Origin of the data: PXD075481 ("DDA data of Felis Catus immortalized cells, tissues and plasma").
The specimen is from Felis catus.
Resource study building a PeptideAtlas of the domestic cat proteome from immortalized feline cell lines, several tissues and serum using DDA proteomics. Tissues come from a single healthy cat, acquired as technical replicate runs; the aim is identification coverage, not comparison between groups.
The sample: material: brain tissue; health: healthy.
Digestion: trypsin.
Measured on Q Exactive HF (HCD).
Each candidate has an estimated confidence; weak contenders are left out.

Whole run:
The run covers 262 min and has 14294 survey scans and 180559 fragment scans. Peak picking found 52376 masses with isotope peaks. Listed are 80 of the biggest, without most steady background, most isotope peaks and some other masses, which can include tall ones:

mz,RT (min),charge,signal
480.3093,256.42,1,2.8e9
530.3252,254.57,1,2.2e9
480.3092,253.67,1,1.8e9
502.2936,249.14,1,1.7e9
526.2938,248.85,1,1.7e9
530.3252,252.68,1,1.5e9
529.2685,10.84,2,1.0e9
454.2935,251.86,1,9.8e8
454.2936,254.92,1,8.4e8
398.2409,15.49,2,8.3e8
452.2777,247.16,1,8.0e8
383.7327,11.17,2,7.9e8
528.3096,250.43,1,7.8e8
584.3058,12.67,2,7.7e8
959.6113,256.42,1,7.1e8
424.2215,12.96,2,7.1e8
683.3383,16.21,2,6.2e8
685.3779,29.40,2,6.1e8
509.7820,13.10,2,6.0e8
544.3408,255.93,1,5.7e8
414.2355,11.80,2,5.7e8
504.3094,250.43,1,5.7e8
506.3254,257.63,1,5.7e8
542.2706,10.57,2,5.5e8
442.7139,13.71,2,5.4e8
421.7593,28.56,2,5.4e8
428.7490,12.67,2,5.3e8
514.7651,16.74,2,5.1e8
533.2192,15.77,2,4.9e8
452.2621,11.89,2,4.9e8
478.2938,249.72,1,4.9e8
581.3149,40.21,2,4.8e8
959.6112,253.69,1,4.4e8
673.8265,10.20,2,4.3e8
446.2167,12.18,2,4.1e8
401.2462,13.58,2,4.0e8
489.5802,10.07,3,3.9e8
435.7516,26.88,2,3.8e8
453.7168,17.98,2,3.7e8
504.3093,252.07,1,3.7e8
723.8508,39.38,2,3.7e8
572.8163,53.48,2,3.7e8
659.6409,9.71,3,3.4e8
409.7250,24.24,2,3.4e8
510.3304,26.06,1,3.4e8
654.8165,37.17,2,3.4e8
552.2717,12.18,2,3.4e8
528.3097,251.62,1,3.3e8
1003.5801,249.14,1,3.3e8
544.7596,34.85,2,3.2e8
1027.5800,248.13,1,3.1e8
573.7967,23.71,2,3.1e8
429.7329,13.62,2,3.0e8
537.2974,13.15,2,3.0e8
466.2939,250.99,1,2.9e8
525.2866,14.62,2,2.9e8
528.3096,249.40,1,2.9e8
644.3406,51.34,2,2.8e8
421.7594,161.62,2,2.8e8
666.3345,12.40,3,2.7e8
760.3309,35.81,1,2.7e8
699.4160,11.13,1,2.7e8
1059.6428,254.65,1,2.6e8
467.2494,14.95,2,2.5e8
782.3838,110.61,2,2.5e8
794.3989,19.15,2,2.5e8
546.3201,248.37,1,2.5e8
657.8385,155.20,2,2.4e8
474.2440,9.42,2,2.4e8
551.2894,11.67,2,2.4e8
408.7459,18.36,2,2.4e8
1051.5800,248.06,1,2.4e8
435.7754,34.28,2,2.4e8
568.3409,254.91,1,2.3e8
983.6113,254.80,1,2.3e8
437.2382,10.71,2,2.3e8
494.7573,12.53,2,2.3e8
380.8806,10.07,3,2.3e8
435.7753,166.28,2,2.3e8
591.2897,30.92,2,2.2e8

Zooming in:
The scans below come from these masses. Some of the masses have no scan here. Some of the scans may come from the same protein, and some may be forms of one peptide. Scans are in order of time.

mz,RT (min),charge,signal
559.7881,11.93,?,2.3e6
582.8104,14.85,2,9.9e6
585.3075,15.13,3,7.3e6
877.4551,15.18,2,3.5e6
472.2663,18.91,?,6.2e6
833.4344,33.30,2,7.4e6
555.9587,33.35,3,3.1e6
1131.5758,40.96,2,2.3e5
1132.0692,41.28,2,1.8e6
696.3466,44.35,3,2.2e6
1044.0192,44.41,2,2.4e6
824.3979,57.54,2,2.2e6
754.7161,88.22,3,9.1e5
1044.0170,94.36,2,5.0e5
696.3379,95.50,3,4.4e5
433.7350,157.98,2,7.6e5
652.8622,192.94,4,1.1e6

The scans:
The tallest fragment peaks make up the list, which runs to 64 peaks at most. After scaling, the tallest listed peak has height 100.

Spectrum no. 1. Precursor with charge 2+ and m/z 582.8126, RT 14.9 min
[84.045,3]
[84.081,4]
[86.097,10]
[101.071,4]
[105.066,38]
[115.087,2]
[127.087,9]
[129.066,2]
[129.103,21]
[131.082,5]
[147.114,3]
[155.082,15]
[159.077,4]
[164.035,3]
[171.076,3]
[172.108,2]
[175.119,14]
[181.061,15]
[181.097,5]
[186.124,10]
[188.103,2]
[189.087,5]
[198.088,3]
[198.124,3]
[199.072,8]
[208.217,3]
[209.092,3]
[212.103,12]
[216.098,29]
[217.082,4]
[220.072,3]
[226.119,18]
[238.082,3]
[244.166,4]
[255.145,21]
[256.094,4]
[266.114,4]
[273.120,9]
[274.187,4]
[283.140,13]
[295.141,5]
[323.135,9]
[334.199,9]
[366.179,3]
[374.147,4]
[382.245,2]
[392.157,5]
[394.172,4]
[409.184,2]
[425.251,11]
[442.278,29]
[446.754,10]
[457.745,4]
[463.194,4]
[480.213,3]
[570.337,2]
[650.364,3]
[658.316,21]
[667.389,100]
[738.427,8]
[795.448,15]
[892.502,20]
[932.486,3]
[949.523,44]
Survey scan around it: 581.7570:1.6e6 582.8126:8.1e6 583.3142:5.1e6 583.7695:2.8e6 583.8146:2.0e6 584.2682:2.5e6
Ions assigned: 175.119 -> y1 +R, 442.278 -> y4 +PGL, 570.337 -> y5 +Q, 667.389 -> y6 +P, 334.199 -> y6++, 738.427 -> y7 +A, 795.448 -> y8 +G, 892.502 -> y9 +P, 446.754 -> y9++, 949.523 -> y10 +G, 216.098 -> b2 +SQ, 273.120 -> b3 +G, 425.251 -> y4-NH3, 650.364 -> y6-NH3, 198.088 -> b2-H2O, 199.072 -> b2-NH3, 256.094 -> b3-NH3, 409.184 -> b5-H2O, 188.103 -> a2, 127.087 -> GP-CO internal, 129.066 -> GA internal, 155.082 -> GP internal, 198.124 -> PQ-CO internal, 212.103 -> GPG internal, 226.119 -> PQ internal, 283.140 -> QGP internal, 84.045 -> immonium Q-NH3, 86.097 -> immonium L/I, 101.071 -> immonium Q
Proposed peptide: SQGPGAPQPGLR, very high, 99%

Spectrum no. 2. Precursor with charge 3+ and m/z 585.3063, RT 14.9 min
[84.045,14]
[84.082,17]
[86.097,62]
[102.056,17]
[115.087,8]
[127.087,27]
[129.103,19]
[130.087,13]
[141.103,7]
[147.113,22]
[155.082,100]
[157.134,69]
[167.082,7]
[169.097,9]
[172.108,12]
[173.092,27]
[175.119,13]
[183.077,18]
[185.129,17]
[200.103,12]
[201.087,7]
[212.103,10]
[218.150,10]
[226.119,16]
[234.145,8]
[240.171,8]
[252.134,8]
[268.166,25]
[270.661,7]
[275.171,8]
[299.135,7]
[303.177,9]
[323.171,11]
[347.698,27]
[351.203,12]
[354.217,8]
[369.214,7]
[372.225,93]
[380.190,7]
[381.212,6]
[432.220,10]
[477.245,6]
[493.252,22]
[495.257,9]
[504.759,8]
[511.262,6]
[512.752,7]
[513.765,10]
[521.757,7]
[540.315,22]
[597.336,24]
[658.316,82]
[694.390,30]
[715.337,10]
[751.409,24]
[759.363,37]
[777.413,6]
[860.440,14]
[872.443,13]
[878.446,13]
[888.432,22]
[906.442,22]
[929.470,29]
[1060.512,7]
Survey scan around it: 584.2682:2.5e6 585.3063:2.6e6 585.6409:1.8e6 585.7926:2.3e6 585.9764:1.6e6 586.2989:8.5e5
Ions assigned: 147.113 -> y1 +K, 218.150 -> y2 +A, 275.171 -> y3 +G, 372.225 -> y4 +P, 540.315 -> y6 +PA, 270.661 -> y6++, 597.336 -> y7 +G, 694.390 -> y8 +P, 347.698 -> y8++, 751.409 -> y9 +G, 777.413 -> y18++, 201.087 -> b2 +EA, 511.262 -> b5 +GPR, 906.442 -> b10, 1060.512 -> b12 +PG, 129.103 -> y1-H2O, 130.087 -> y1-NH3, 354.217 -> y4-H2O, 183.077 -> b2-H2O, 493.252 -> b5-H2O, 888.432 -> b10-H2O, 521.757 -> b12-H2O++, 102.056 -> a1, 173.092 -> a2, 878.446 -> a10, 212.103 -> GPG internal, 226.119 -> AGP internal, 252.134 -> PPG internal, 323.171 -> PGPA internal, 477.245 -> PGPGPA internal, 84.045 -> immonium E-H2O, 84.082 -> immonium K-NH3
Proposed peptide: EAGPRPPGSGPGPGPAPGAK, very high, 99%
Further peaks fit a co-eluting peptide: GSPGLTPEEGAR (2+, m/z 585.79): 175.119 -> y1, 299.135 -> b4, 303.177 -> y3, 432.220 -> y4, 658.316 -> y6, 759.363 -> y7, 872.443 -> y8, 929.470 -> y9

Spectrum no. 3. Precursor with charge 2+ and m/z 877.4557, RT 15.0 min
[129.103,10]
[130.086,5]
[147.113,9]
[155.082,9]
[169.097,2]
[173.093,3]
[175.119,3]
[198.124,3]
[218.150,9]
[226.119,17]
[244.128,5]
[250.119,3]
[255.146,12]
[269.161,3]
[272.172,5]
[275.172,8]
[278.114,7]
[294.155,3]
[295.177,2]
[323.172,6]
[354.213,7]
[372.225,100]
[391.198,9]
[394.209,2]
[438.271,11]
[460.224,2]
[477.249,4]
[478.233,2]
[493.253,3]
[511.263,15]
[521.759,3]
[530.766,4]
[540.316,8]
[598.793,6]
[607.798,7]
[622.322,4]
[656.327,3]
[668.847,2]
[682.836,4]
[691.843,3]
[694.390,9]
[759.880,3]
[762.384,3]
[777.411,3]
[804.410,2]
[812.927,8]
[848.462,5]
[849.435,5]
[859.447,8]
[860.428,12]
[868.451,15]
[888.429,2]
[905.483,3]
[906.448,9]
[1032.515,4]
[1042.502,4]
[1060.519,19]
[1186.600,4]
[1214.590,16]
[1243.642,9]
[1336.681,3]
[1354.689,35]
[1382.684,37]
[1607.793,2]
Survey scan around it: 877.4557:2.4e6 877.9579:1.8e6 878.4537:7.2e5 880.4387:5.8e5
Same neutral mass as scan 2, in a different charge state and at about the same time. The peaks in common include scan 2's b12, y1, y2, y3, y4, y6, y8 and y18++.
Ions assigned: 147.113 -> y1 +K, 218.150 -> y2 +A, 275.172 -> y3 +G, 372.225 -> y4 +P, 540.316 -> y6 +PA, 694.390 -> y8 +PG, 848.462 -> y10 +PG, 905.483 -> y11 +G, 1243.642 -> y15, 622.322 -> y15++, 777.411 -> y18++ +GPR, 812.927 -> y19++ +A, 511.263 -> b5, 762.384 -> b8 +PPG, 906.448 -> b10 +SG, 1060.519 -> b12 +PG, 530.766 -> b12++, 1214.590 -> b14 +PG, 607.798 -> b14++, 656.327 -> b15++ +P, 1382.684 -> b16 +A, 691.843 -> b16++, 1607.793 -> b19 +PGA, 804.410 -> b19++, 129.103 -> y1-H2O, 130.086 -> y1-NH3, 354.213 -> y4-H2O, 1032.515 -> y13-NH3, 493.253 -> b5-H2O, 888.429 -> b10-H2O, 1042.502 -> b12-H2O, 521.759 -> b12-H2O++, 598.793 -> b14-H2O++, 682.836 -> b16-H2O++, 759.880 -> b18-H2O++, 173.093 -> a2, 1186.600 -> a14, 1354.689 -> a16, 868.451 -> p-H2O++, 155.082 -> GP internal, 169.097 -> PA internal, 226.119 -> AGP internal, 323.172 -> PGPA internal, 394.209 -> PAPGA internal, 477.249 -> PGPGPA internal
Proposed peptide: EAGPRPPGSGPGPGPAPGAK, very high, 99%

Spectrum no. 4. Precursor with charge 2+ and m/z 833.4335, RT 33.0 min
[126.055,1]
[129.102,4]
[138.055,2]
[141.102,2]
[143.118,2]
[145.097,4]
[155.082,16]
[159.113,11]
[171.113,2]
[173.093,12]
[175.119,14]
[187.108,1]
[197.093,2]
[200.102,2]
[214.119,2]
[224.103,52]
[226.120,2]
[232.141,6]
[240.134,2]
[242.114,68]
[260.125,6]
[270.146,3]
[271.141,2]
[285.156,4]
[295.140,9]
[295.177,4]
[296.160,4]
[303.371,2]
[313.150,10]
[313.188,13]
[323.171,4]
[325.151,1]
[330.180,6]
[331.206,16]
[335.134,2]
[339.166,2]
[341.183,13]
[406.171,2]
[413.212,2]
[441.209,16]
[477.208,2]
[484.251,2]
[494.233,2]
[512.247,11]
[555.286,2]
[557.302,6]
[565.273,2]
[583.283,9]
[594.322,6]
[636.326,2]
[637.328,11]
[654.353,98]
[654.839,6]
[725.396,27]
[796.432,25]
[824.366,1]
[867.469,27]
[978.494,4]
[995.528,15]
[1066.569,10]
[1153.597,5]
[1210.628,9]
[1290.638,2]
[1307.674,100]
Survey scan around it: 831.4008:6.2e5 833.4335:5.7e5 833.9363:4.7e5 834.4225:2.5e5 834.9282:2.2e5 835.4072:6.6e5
Ions assigned: 175.119 -> y1 +R, 232.141 -> y2 +G, 331.206 -> y3 +V, 557.302 -> y5 +PE, 654.353 -> y6 +P, 725.396 -> y7 +A, 796.432 -> y8 +A, 867.469 -> y9 +A, 995.528 -> y10 +Q, 1066.569 -> y11 +A, 1153.597 -> y12 +S, 1210.628 -> y13 +G, 1307.674 -> y14 +P, 173.093 -> b2 +AT, 260.125 -> b3 +S, 637.328 -> y6-NH3, 978.494 -> y10-NH3, 1290.638 -> y14-NH3, 155.082 -> b2-H2O, 242.114 -> b3-H2O, 341.183 -> b4-H2O, 145.097 -> a2, 159.113 -> SV-CO internal, 187.108 -> SV internal, 200.102 -> AQ internal, 214.119 -> AAA internal, 240.134 -> AAP internal, 271.141 -> AQA internal, 313.150 -> PGSA internal, 441.209 -> PGSAQ internal, 512.247 -> PGSAQA internal
Proposed peptide: ATSVPGSAQAAAPPEVGR, very high, 99%

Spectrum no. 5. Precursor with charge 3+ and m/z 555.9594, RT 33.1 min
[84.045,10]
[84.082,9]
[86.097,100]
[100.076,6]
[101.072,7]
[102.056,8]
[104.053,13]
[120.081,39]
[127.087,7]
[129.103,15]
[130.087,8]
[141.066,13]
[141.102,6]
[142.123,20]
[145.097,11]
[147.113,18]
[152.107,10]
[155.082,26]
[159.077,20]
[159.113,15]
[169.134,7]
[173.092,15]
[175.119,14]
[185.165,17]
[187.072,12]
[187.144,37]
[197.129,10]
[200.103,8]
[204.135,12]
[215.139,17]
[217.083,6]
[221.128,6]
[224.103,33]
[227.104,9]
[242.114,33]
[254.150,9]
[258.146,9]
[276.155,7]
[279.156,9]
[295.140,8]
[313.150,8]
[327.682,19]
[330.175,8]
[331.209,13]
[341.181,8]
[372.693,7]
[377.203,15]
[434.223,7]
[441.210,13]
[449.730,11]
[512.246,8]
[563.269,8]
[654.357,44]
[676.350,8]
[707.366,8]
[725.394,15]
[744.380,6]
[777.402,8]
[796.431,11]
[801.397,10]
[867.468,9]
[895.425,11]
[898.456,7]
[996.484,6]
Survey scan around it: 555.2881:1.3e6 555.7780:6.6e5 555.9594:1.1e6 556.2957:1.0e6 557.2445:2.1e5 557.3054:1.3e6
The same neutral mass as scan 4, at another charge and at about the same time. Recurring here: scan 4's b2, y1, y3, y6, y7, y8 and y9.
Ions assigned: 175.119 -> y1 +R, 331.209 -> y3 +VG, 279.156 -> y5++ +PE, 654.357 -> y6 +P, 327.682 -> y6++, 725.394 -> y7 +A, 796.431 -> y8 +A, 867.468 -> y9 +A, 173.092 -> b2 +AT, 155.082 -> b2-H2O, 242.114 -> b3-H2O, 341.181 -> b4-H2O, 145.097 -> a2, 254.150 -> VPG internal, 313.150 -> PGSA internal, 441.210 -> PGSAQ internal, 512.246 -> PGSAQA internal, 84.045 -> immonium E-H2O, 101.072 -> immonium Q, 102.056 -> immonium E
Proposed peptide: ATSVPGSAQAAAPPEVGR, high, 90%

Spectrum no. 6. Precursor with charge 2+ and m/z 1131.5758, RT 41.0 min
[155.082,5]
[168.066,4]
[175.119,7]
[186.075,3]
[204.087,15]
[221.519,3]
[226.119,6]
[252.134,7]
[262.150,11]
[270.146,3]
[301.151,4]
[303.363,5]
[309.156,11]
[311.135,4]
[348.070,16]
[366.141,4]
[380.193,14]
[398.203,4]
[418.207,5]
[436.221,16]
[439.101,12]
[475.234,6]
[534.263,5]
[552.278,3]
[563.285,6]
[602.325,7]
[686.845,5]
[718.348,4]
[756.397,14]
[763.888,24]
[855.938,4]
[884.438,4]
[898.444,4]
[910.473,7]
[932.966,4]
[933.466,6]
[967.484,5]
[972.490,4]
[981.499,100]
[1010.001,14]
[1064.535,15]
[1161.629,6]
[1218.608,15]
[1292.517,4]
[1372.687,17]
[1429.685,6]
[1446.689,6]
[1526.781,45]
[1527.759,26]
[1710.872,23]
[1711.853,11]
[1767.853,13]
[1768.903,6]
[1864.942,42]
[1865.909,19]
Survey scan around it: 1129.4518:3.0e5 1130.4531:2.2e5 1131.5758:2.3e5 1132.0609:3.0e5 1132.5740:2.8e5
Ions assigned: 175.119 -> y1 +R, 262.150 -> y2 +S, 602.325 -> y6, 756.397 -> y8 +PG, 910.473 -> y10 +PG, 967.484 -> y11 +G, 1064.535 -> y12 +P, 1218.608 -> y14 +PG, 1372.687 -> y16 +PG, 686.845 -> y16++, 1526.781 -> y18 +PG, 763.888 -> y18++, 1710.872 -> y20 +PS, 855.938 -> y20++, 1767.853 -> y21 +G, 884.438 -> y21++, 1864.942 -> y22 +P, 932.966 -> y22++, 981.499 -> y23++ +P, 1010.001 -> y24++ +G, 301.151 -> b4, 398.203 -> b5 +P, 552.278 -> b7 +PG, 972.490 -> y23-H2O++, 155.082 -> b2-H2O, 226.119 -> b3-H2O, 380.193 -> b5-H2O, 534.263 -> b7-H2O, 718.348 -> b9-H2O, 252.134 -> GPP internal, 309.156 -> GPPG internal, 436.221 -> PPGPS internal, 933.466 -> y22++ iso1
Proposed peptide: ATAGPPGPSPGPGPGPGPGPGPGSVSR, very high, 99%

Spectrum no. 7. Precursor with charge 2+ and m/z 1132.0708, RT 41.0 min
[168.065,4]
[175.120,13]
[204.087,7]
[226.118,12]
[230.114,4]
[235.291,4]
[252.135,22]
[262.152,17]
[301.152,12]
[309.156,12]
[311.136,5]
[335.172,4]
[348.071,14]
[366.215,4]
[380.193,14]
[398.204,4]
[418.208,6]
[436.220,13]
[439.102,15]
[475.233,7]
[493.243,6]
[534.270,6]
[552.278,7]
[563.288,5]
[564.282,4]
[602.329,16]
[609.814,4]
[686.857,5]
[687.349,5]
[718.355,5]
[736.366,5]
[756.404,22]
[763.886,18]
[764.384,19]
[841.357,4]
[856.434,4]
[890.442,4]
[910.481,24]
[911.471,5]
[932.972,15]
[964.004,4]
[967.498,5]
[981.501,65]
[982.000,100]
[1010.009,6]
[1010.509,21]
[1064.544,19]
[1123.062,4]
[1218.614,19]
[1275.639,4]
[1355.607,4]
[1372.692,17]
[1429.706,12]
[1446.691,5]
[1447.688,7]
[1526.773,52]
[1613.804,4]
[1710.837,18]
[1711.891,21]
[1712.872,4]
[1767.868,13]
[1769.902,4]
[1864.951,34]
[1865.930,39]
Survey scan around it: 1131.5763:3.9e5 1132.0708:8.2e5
Ions assigned: 175.120 -> y1 +R, 262.152 -> y2 +S, 602.329 -> y6, 756.404 -> y8 +PG, 910.481 -> y10 +PG, 967.498 -> y11 +G, 1064.544 -> y12 +P, 1218.614 -> y14 +PG, 609.814 -> y14++, 1275.639 -> y15 +G, 1372.692 -> y16 +P, 686.857 -> y16++, 1429.706 -> y17 +G, 1526.773 -> y18 +P, 763.886 -> y18++, 1613.804 -> y19 +S, 1710.837 -> y20 +P, 1767.868 -> y21 +G, 1864.951 -> y22 +P, 932.972 -> y22++, 981.501 -> y23++ +P, 1010.009 -> y24++ +G, 301.152 -> b4, 398.204 -> b5 +P, 552.278 -> b7 +PG, 736.366 -> b9 +PS, 890.442 -> b11 +PG, 226.118 -> b3-H2O, 380.193 -> b5-H2O, 534.270 -> b7-H2O, 718.355 -> b9-H2O, 1123.062 -> p-NH3++, 230.114 -> TAG internal, 252.135 -> GPP internal, 309.156 -> GPPG internal, 436.220 -> PPGPS internal, 493.243 -> PGPSPG internal, 764.384 -> y18++ iso1, 982.000 -> y23++ iso1, 1010.509 -> y24++ iso1
Proposed peptide: ATAGPPGPSPGPGPGPGPGPGPGSVSR at M+1, very high, 99%

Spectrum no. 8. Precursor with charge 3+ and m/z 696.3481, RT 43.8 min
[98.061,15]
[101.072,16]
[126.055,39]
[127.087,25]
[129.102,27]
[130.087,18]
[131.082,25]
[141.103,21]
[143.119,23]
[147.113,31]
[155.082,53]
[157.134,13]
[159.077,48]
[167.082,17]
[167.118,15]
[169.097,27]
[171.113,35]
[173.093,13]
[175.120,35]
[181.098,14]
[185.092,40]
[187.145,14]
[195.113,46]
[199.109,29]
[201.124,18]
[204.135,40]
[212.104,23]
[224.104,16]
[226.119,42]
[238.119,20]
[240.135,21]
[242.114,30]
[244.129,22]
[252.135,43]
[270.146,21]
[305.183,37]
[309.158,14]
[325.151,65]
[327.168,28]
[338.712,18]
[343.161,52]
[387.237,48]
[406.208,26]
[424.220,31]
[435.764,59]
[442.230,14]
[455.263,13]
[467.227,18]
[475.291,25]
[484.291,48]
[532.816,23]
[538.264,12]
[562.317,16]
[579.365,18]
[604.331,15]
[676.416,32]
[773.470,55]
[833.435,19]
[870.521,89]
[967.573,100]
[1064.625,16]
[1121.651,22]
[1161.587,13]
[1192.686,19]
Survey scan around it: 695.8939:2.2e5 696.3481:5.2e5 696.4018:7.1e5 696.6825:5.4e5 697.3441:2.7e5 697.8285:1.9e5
Ions assigned: 147.113 -> y1 +K, 204.135 -> y2 +G, 305.183 -> y3 +T, 475.291 -> y5 +GL, 604.331 -> y6 +E, 833.435 -> y8 +TQ, 1161.587 -> y11 +AEQ, 159.077 -> b2 +SA, 129.102 -> y1-H2O, 130.087 -> y1-NH3, 201.124 -> y4-NH3++, 242.114 -> b3-H2O, 343.161 -> b4-H2O, 442.230 -> b5-H2O, 131.082 -> a2, 212.104 -> GPG internal, 226.119 -> PGA internal, 467.227 -> PSGPGA internal, 101.072 -> immonium Q
Proposed peptide: SATTVPSGPGAAEQTQEGLTGK, high, 90%
Further peaks fit a co-eluting peptide: TPAGPPPPPPPPLR (2+, m/z 695.89): 175.120 -> y1, 199.109 -> b2, 270.146 -> b3, 327.168 -> b4, 424.220 -> b5, 579.365 -> y5, 676.416 -> y6, 773.470 -> y7, 870.521 -> y8, 967.573 -> y9, 1064.625 -> y10, 1121.651 -> y11, 1192.686 -> y12

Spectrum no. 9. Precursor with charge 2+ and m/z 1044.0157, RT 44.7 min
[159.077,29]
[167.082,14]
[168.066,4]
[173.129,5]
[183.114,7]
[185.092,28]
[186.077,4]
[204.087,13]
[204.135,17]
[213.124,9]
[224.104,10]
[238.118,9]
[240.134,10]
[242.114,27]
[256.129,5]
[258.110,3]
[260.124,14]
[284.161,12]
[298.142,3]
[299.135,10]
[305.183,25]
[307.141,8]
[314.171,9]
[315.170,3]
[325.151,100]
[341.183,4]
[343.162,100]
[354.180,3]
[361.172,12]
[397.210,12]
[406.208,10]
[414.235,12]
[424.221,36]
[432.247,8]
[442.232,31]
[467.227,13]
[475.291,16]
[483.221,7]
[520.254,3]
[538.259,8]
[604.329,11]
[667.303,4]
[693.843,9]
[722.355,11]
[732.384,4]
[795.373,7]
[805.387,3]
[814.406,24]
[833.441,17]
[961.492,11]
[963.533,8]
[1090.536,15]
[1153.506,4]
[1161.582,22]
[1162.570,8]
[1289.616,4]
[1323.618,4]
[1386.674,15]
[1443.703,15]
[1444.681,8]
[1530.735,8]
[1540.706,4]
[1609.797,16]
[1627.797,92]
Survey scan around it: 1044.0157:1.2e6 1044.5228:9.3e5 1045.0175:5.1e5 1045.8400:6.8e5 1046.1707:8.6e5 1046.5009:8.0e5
The same neutral mass as scan 8, at another charge. The peaks in common include that scan's b2, y2, y3, y5, y6, y8 and y11.
Ions assigned: 204.135 -> y2 +GK, 305.183 -> y3 +T, 475.291 -> y5 +GL, 604.329 -> y6 +E, 732.384 -> y7 +Q, 833.441 -> y8 +T, 961.492 -> y9 +Q, 1090.536 -> y10 +E, 1161.582 -> y11 +A, 1289.616 -> y13 +GA, 1386.674 -> y14 +P, 693.843 -> y14++, 1443.703 -> y15 +G, 722.355 -> y15++, 1530.735 -> y16 +S, 1627.797 -> y17 +P, 814.406 -> y17++, 159.077 -> b2 +SA, 260.124 -> b3 +T, 361.172 -> b4 +T, 1609.797 -> y17-H2O, 805.387 -> y17-H2O++, 242.114 -> b3-H2O, 343.162 -> b4-H2O, 442.232 -> b5-H2O, 167.082 -> PS-H2O internal, 185.092 -> PS internal, 258.110 -> EQ internal, 284.161 -> VPS internal, 299.135 -> SGPG internal, 341.183 -> VPSG internal, 467.227 -> PSGPGA internal
Proposed peptide: SATTVPSGPGAAEQTQEGLTGK, very high, 99%

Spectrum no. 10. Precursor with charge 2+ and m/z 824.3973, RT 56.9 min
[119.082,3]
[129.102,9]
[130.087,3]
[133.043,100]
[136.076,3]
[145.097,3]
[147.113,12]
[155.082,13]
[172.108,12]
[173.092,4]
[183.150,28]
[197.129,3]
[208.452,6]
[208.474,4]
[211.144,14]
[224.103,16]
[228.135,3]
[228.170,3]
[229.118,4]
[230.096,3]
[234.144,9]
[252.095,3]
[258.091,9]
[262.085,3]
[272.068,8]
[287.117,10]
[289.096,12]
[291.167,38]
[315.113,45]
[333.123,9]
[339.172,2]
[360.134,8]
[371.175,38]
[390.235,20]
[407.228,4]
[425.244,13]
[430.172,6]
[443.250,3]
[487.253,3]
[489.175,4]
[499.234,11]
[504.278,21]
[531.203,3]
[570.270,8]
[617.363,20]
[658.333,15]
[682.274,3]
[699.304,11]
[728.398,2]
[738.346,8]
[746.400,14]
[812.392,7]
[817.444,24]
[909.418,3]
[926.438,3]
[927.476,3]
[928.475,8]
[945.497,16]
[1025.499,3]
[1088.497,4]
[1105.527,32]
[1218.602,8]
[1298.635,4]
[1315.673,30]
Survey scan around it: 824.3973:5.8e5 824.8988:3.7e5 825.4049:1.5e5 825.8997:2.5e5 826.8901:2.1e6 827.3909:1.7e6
Ions assigned: 147.113 -> y1 +K, 234.144 -> y2 +S, 291.167 -> y3 +G, 390.235 -> y4 +V, 504.278 -> y5 +N, 617.363 -> y6 +L, 746.400 -> y7 +E, 817.444 -> y8 +A, 945.497 -> y9 +Q, 1105.527 -> y10 +C(cam), 1218.602 -> y11 +L, 1315.673 -> y12 +P, 658.333 -> y12++, 738.346 -> y13++ +C(cam), 173.092 -> b2 +AT, 333.123 -> b3 +C(cam), 430.172 -> b4 +P, 129.102 -> y1-H2O, 130.087 -> y1-NH3, 487.253 -> y5-NH3, 728.398 -> y7-H2O, 927.476 -> y9-H2O, 928.475 -> y9-NH3, 1088.497 -> y10-NH3, 1298.635 -> y12-NH3, 155.082 -> b2-H2O, 315.113 -> b3-H2O, 145.097 -> a2, 183.150 -> PL-CO internal, 211.144 -> PL internal, 228.135 -> LN internal, 230.096 -> C(cam)P-CO internal, 258.091 -> C(cam)P internal, 262.085 -> TC(cam) internal, 289.096 -> C(cam)Q internal, 360.134 -> C(cam)QA internal, 371.175 -> C(cam)PL internal, 489.175 -> C(cam)QAE internal, 499.234 -> PLC(cam)Q internal, 531.203 -> C(cam)PLC(cam) internal, 570.270 -> PLC(cam)QA internal, 133.043 -> immonium C(cam)
Proposed peptide: ATC(cam)PLC(cam)QAELNVGSK, very high, 99%

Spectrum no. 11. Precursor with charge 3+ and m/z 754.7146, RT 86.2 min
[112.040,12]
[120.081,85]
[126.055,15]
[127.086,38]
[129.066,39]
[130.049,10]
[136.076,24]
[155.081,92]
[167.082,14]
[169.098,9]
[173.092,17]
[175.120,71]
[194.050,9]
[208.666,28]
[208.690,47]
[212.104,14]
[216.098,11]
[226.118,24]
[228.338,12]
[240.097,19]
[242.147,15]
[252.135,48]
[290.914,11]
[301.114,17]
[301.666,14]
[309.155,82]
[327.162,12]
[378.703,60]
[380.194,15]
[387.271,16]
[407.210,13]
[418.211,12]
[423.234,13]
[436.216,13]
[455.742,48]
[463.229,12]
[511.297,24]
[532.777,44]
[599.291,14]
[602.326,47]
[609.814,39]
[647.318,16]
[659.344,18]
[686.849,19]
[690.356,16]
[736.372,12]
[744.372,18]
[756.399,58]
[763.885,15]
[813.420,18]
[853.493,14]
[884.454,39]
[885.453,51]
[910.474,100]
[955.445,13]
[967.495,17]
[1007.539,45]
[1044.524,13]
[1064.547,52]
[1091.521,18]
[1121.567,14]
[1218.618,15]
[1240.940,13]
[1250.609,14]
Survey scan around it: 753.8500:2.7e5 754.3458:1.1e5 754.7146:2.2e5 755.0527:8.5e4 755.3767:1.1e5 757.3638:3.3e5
The same neutral mass as scan 6, in a different charge state, but 45 min later. The peaks in common include that scan's y8, y10, y11, y12, y14, y16++, y18++ and y21++.
Ions assigned: 175.120 -> y1 +R, 602.326 -> y6, 301.666 -> y6++, 659.344 -> y7 +G, 756.399 -> y8 +P, 378.703 -> y8++, 813.420 -> y9 +G, 407.210 -> y9++, 910.474 -> y10 +P, 455.742 -> y10++, 967.495 -> y11 +G, 1064.547 -> y12 +P, 532.777 -> y12++, 1121.567 -> y13 +G, 1218.618 -> y14 +P, 609.814 -> y14++, 686.849 -> y16++ +PG, 763.885 -> y18++ +PG, 884.454 -> y21++ +GPS, 173.092 -> b2 +AT, 736.372 -> b9, 1044.524 -> b13, 155.081 -> b2-H2O, 226.118 -> b3-H2O, 380.194 -> b5-H2O, 129.066 -> AG internal, 212.104 -> GPG internal, 252.135 -> GPP internal, 309.155 -> GPPG internal, 436.216 -> PPGPS internal, 463.229 -> PGPGPG internal
Proposed peptide: ATAGPPGPSPGPGPGPGPGPGPGSVSR, very high, 99%

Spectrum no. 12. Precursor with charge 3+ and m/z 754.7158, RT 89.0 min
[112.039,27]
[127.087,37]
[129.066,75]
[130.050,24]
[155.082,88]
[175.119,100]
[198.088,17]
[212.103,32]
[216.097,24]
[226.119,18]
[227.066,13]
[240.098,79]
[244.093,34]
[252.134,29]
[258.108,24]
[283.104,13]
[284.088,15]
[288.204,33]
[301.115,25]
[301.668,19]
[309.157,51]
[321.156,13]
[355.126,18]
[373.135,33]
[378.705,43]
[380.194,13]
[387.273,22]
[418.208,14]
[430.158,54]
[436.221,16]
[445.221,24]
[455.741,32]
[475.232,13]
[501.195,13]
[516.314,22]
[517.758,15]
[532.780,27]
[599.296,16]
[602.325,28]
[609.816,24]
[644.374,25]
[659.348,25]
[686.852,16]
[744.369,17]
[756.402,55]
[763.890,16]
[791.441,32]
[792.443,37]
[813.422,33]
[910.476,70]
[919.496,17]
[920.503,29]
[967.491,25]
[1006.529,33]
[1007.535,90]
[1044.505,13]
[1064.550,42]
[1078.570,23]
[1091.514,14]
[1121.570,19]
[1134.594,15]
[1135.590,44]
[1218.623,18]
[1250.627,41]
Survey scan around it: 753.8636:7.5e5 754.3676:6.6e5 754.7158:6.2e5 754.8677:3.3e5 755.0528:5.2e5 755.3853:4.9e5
Same precursor as scan 11, but 3 min later. The peaks in common include scan 11's y11, y12, y12++, y13, y14, y14++, y16++ and y18++.
Ions assigned: 175.119 -> y1 +R, 602.325 -> y6, 301.668 -> y6++, 659.348 -> y7 +G, 756.402 -> y8 +P, 378.705 -> y8++, 813.422 -> y9 +G, 910.476 -> y10 +P, 455.741 -> y10++, 967.491 -> y11 +G, 1064.550 -> y12 +P, 532.780 -> y12++, 1121.570 -> y13 +G, 1218.623 -> y14 +P, 609.816 -> y14++, 686.852 -> y16++ +PG, 763.890 -> y18++ +PG, 1044.505 -> b13, 155.082 -> b2-H2O, 226.119 -> b3-H2O, 380.194 -> b5-H2O, 212.103 -> GPG internal, 252.134 -> GPP internal, 309.157 -> GPPG internal, 436.221 -> PPGPS internal
Proposed peptide: ATAGPPGPSPGPGPGPGPGPGPGSVSR, high, 90%

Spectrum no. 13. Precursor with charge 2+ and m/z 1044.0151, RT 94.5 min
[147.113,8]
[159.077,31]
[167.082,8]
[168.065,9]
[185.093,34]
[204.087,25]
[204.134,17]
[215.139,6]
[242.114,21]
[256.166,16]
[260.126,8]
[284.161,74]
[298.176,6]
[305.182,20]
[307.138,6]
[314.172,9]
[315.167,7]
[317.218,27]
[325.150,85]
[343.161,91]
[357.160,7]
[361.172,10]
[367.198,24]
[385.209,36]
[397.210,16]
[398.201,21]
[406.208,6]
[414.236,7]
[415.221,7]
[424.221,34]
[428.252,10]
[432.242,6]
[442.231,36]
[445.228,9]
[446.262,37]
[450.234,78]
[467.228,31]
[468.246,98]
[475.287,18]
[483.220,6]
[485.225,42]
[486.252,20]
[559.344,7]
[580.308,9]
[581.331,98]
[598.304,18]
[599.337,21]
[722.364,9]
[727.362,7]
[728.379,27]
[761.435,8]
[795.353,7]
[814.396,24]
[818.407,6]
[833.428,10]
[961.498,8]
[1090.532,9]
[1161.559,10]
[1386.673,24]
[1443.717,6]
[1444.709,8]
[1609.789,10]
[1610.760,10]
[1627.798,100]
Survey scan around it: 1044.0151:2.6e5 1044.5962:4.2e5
The same precursor as scan 9, but 50 min later. Shared peaks include scan 9's y9, y10, y11, y14, y15, y15++, y17 and y17++.
Ions assigned: 147.113 -> y1 +K, 204.134 -> y2 +G, 305.182 -> y3 +T, 475.287 -> y5 +GL, 833.428 -> y8 +TQE, 961.498 -> y9 +Q, 1090.532 -> y10 +E, 1161.559 -> y11 +A, 1386.673 -> y14 +PGA, 1443.717 -> y15 +G, 722.364 -> y15++, 1627.798 -> y17 +PS, 814.396 -> y17++, 159.077 -> b2 +SA, 260.126 -> b3 +T, 361.172 -> b4 +T, 1609.789 -> y17-H2O, 1610.760 -> y17-NH3, 242.114 -> b3-H2O, 343.161 -> b4-H2O, 442.231 -> b5-H2O, 284.161 -> VPS internal, 298.176 -> TVP internal, 385.209 -> TVPS internal, 467.228 -> PSGPGA internal, 1444.709 -> y15 iso1
Proposed peptide: SATTVPSGPGAAEQTQEGLTGK, very high, 99%

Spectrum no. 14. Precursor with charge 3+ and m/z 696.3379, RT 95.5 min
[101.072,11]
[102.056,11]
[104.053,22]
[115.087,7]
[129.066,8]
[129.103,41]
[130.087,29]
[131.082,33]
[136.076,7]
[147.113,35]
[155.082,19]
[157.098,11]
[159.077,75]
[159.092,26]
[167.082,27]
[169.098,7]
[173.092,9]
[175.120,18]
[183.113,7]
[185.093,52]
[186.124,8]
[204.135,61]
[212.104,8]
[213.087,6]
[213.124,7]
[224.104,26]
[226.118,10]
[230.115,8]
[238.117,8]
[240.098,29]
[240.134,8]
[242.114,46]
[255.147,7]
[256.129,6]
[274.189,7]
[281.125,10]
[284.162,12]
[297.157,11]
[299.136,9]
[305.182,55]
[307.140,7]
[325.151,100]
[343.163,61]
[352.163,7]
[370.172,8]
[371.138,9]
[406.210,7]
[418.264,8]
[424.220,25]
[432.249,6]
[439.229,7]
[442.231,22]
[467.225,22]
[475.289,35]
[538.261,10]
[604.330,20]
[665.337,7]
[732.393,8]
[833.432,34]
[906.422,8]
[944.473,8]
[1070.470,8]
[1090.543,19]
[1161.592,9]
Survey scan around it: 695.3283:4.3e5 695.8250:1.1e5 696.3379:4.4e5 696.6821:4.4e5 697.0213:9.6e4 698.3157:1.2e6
Same neutral mass as scan 13, at another charge. The peaks in common include that scan's b2, y1, y2, y3, y5, y8 and y10.
Ions assigned: 147.113 -> y1 +K, 204.135 -> y2 +G, 305.182 -> y3 +T, 418.264 -> y4 +L, 475.289 -> y5 +G, 604.330 -> y6 +E, 732.393 -> y7 +Q, 833.432 -> y8 +T, 1090.543 -> y10 +EQ, 1161.592 -> y11 +A, 159.077 -> b2 +SA, 129.103 -> y1-H2O, 130.087 -> y1-NH3, 186.124 -> y2-H2O, 944.473 -> y9-NH3, 242.114 -> b3-H2O, 343.163 -> b4-H2O, 442.231 -> b5-H2O, 131.082 -> a2, 129.066 -> GA internal, 155.082 -> GP internal, 157.098 -> PS-CO internal, 167.082 -> PS-H2O internal, 173.092 -> AT internal, 185.093 -> PS internal, 212.104 -> GPG internal, 226.118 -> PGA internal, 230.115 -> QT internal, 284.162 -> VPS internal, 297.157 -> PGAA internal, 299.136 -> SGPG internal, 467.225 -> PSGPGA internal, 101.072 -> immonium Q, 102.056 -> immonium E
Proposed peptide: SATTVPSGPGAAEQTQEGLTGK, high, 90%

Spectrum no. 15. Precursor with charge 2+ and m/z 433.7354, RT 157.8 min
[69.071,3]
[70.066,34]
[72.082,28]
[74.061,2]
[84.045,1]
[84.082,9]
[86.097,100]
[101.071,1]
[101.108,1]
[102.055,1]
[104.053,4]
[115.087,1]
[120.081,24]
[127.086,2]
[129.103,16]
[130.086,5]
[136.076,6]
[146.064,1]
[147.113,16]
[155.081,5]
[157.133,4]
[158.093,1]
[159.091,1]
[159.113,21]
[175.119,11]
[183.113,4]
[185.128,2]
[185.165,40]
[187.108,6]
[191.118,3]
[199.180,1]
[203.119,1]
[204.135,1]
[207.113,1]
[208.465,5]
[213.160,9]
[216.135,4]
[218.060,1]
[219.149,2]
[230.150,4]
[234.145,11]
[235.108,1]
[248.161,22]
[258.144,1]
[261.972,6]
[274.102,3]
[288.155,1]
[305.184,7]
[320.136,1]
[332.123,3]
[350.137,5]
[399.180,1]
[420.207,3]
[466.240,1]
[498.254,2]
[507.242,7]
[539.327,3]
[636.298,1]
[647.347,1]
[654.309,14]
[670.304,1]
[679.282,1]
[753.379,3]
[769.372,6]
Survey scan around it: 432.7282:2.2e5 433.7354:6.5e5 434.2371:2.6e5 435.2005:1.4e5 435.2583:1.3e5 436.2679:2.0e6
Ions assigned: 147.113 -> y1 +K, 234.145 -> y2 +S, 305.184 -> y3 +A, 420.207 -> y4 +D, 507.242 -> y5 +S, 654.309 -> y6 +F, 753.379 -> y7 +V, 213.160 -> b2 +IV, 129.103 -> y1-H2O, 130.086 -> y1-NH3, 216.135 -> y2-H2O, 288.155 -> y3-NH3, 636.298 -> y6-H2O, 185.165 -> a2, 207.113 -> FS-CO internal, 235.108 -> FS internal, 274.102 -> SDA internal, 332.123 -> FSD-H2O internal, 350.137 -> FSD internal, 72.082 -> immonium V, 84.082 -> immonium K-NH3, 86.097 -> immonium L/I, 101.108 -> immonium K, 120.081 -> immonium F
Proposed peptide: IVFSDASK, very high, 99%

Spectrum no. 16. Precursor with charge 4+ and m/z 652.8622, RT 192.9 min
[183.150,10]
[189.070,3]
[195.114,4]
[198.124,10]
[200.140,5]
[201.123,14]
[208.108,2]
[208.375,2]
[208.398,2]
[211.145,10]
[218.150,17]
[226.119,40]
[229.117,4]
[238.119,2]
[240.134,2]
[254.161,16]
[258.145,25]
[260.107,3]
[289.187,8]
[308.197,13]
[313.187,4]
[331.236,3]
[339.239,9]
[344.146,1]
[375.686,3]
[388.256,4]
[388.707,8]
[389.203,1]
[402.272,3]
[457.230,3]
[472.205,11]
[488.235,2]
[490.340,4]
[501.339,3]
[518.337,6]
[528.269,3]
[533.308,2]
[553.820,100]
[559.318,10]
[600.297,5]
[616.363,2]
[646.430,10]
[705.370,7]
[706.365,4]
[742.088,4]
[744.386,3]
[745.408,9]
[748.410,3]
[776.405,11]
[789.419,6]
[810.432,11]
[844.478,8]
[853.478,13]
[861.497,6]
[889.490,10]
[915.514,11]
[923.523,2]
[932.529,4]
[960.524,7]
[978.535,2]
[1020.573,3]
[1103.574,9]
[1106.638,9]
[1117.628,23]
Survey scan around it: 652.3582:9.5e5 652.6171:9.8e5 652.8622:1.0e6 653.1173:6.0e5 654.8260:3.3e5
Ions assigned: 218.150 -> y2 +AK, 331.236 -> y3 +L, 402.272 -> y4 +A, 853.478 -> y9, 1106.638 -> y11 +PR, 553.820 -> y11++, 789.419 -> y16++, 200.140 -> y2-H2O, 201.123 -> y2-NH3, 238.119 -> b3-H2O, 226.119 -> PAG internal, 308.197 -> PPL internal, 313.187 -> KPS internal, 339.239 -> PIK internal, 472.205 -> PSTAD internal, 518.337 -> PPLPI internal, 533.308 -> PQPPL internal, 646.430 -> PPLPIK internal
Proposed peptide: ASPQPPLPIKPSTADPRPPAGEALAK at M+2, low, 55%; or other, low, 45%

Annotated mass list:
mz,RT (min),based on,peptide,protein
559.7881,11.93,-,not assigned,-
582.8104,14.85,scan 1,SQGPGAPQPGLR,BSN
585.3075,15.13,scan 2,EAGPRPPGSGPGPGPAPGAK,BSN
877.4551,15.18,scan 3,EAGPRPPGSGPGPGPAPGAK,BSN
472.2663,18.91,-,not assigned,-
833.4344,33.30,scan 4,ATSVPGSAQAAAPPEVGR,BSN
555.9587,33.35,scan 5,ATSVPGSAQAAAPPEVGR,BSN
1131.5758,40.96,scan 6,ATAGPPGPSPGPGPGPGPGPGPGSVSR,BSN
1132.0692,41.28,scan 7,ATAGPPGPSPGPGPGPGPGPGPGSVSR at M+1,BSN
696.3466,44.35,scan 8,SATTVPSGPGAAEQTQEGLTGK,BSN
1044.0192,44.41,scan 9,SATTVPSGPGAAEQTQEGLTGK,BSN
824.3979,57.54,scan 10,ATC(cam)PLC(cam)QAELNVGSK,BSN
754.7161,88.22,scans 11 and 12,ATAGPPGPSPGPGPGPGPGPGPGSVSR,BSN
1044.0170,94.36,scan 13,SATTVPSGPGAAEQTQEGLTGK,BSN
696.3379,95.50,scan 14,SATTVPSGPGAAEQTQEGLTGK,BSN
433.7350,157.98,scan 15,IVFSDASK,BSN
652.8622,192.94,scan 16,ASPQPPLPIKPSTADPRPPAGEALAK at M+2 (uncertain),"BSN, if the peptide is right"

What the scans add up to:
- Scans 1, 2, 3, 4, 5, 6, 7, 8, 9, 10, 11, 12, 13, 14 and 15: 7 peptides of Zinc finger piccolo-type domain-containing protein (BSN, A0ABI7ZKT6). These scans cover residues 60-86, 274-285, 292-309, 336-357, 394-421 and 471-485 of its 3927 residues. Scan 16 may belong here too.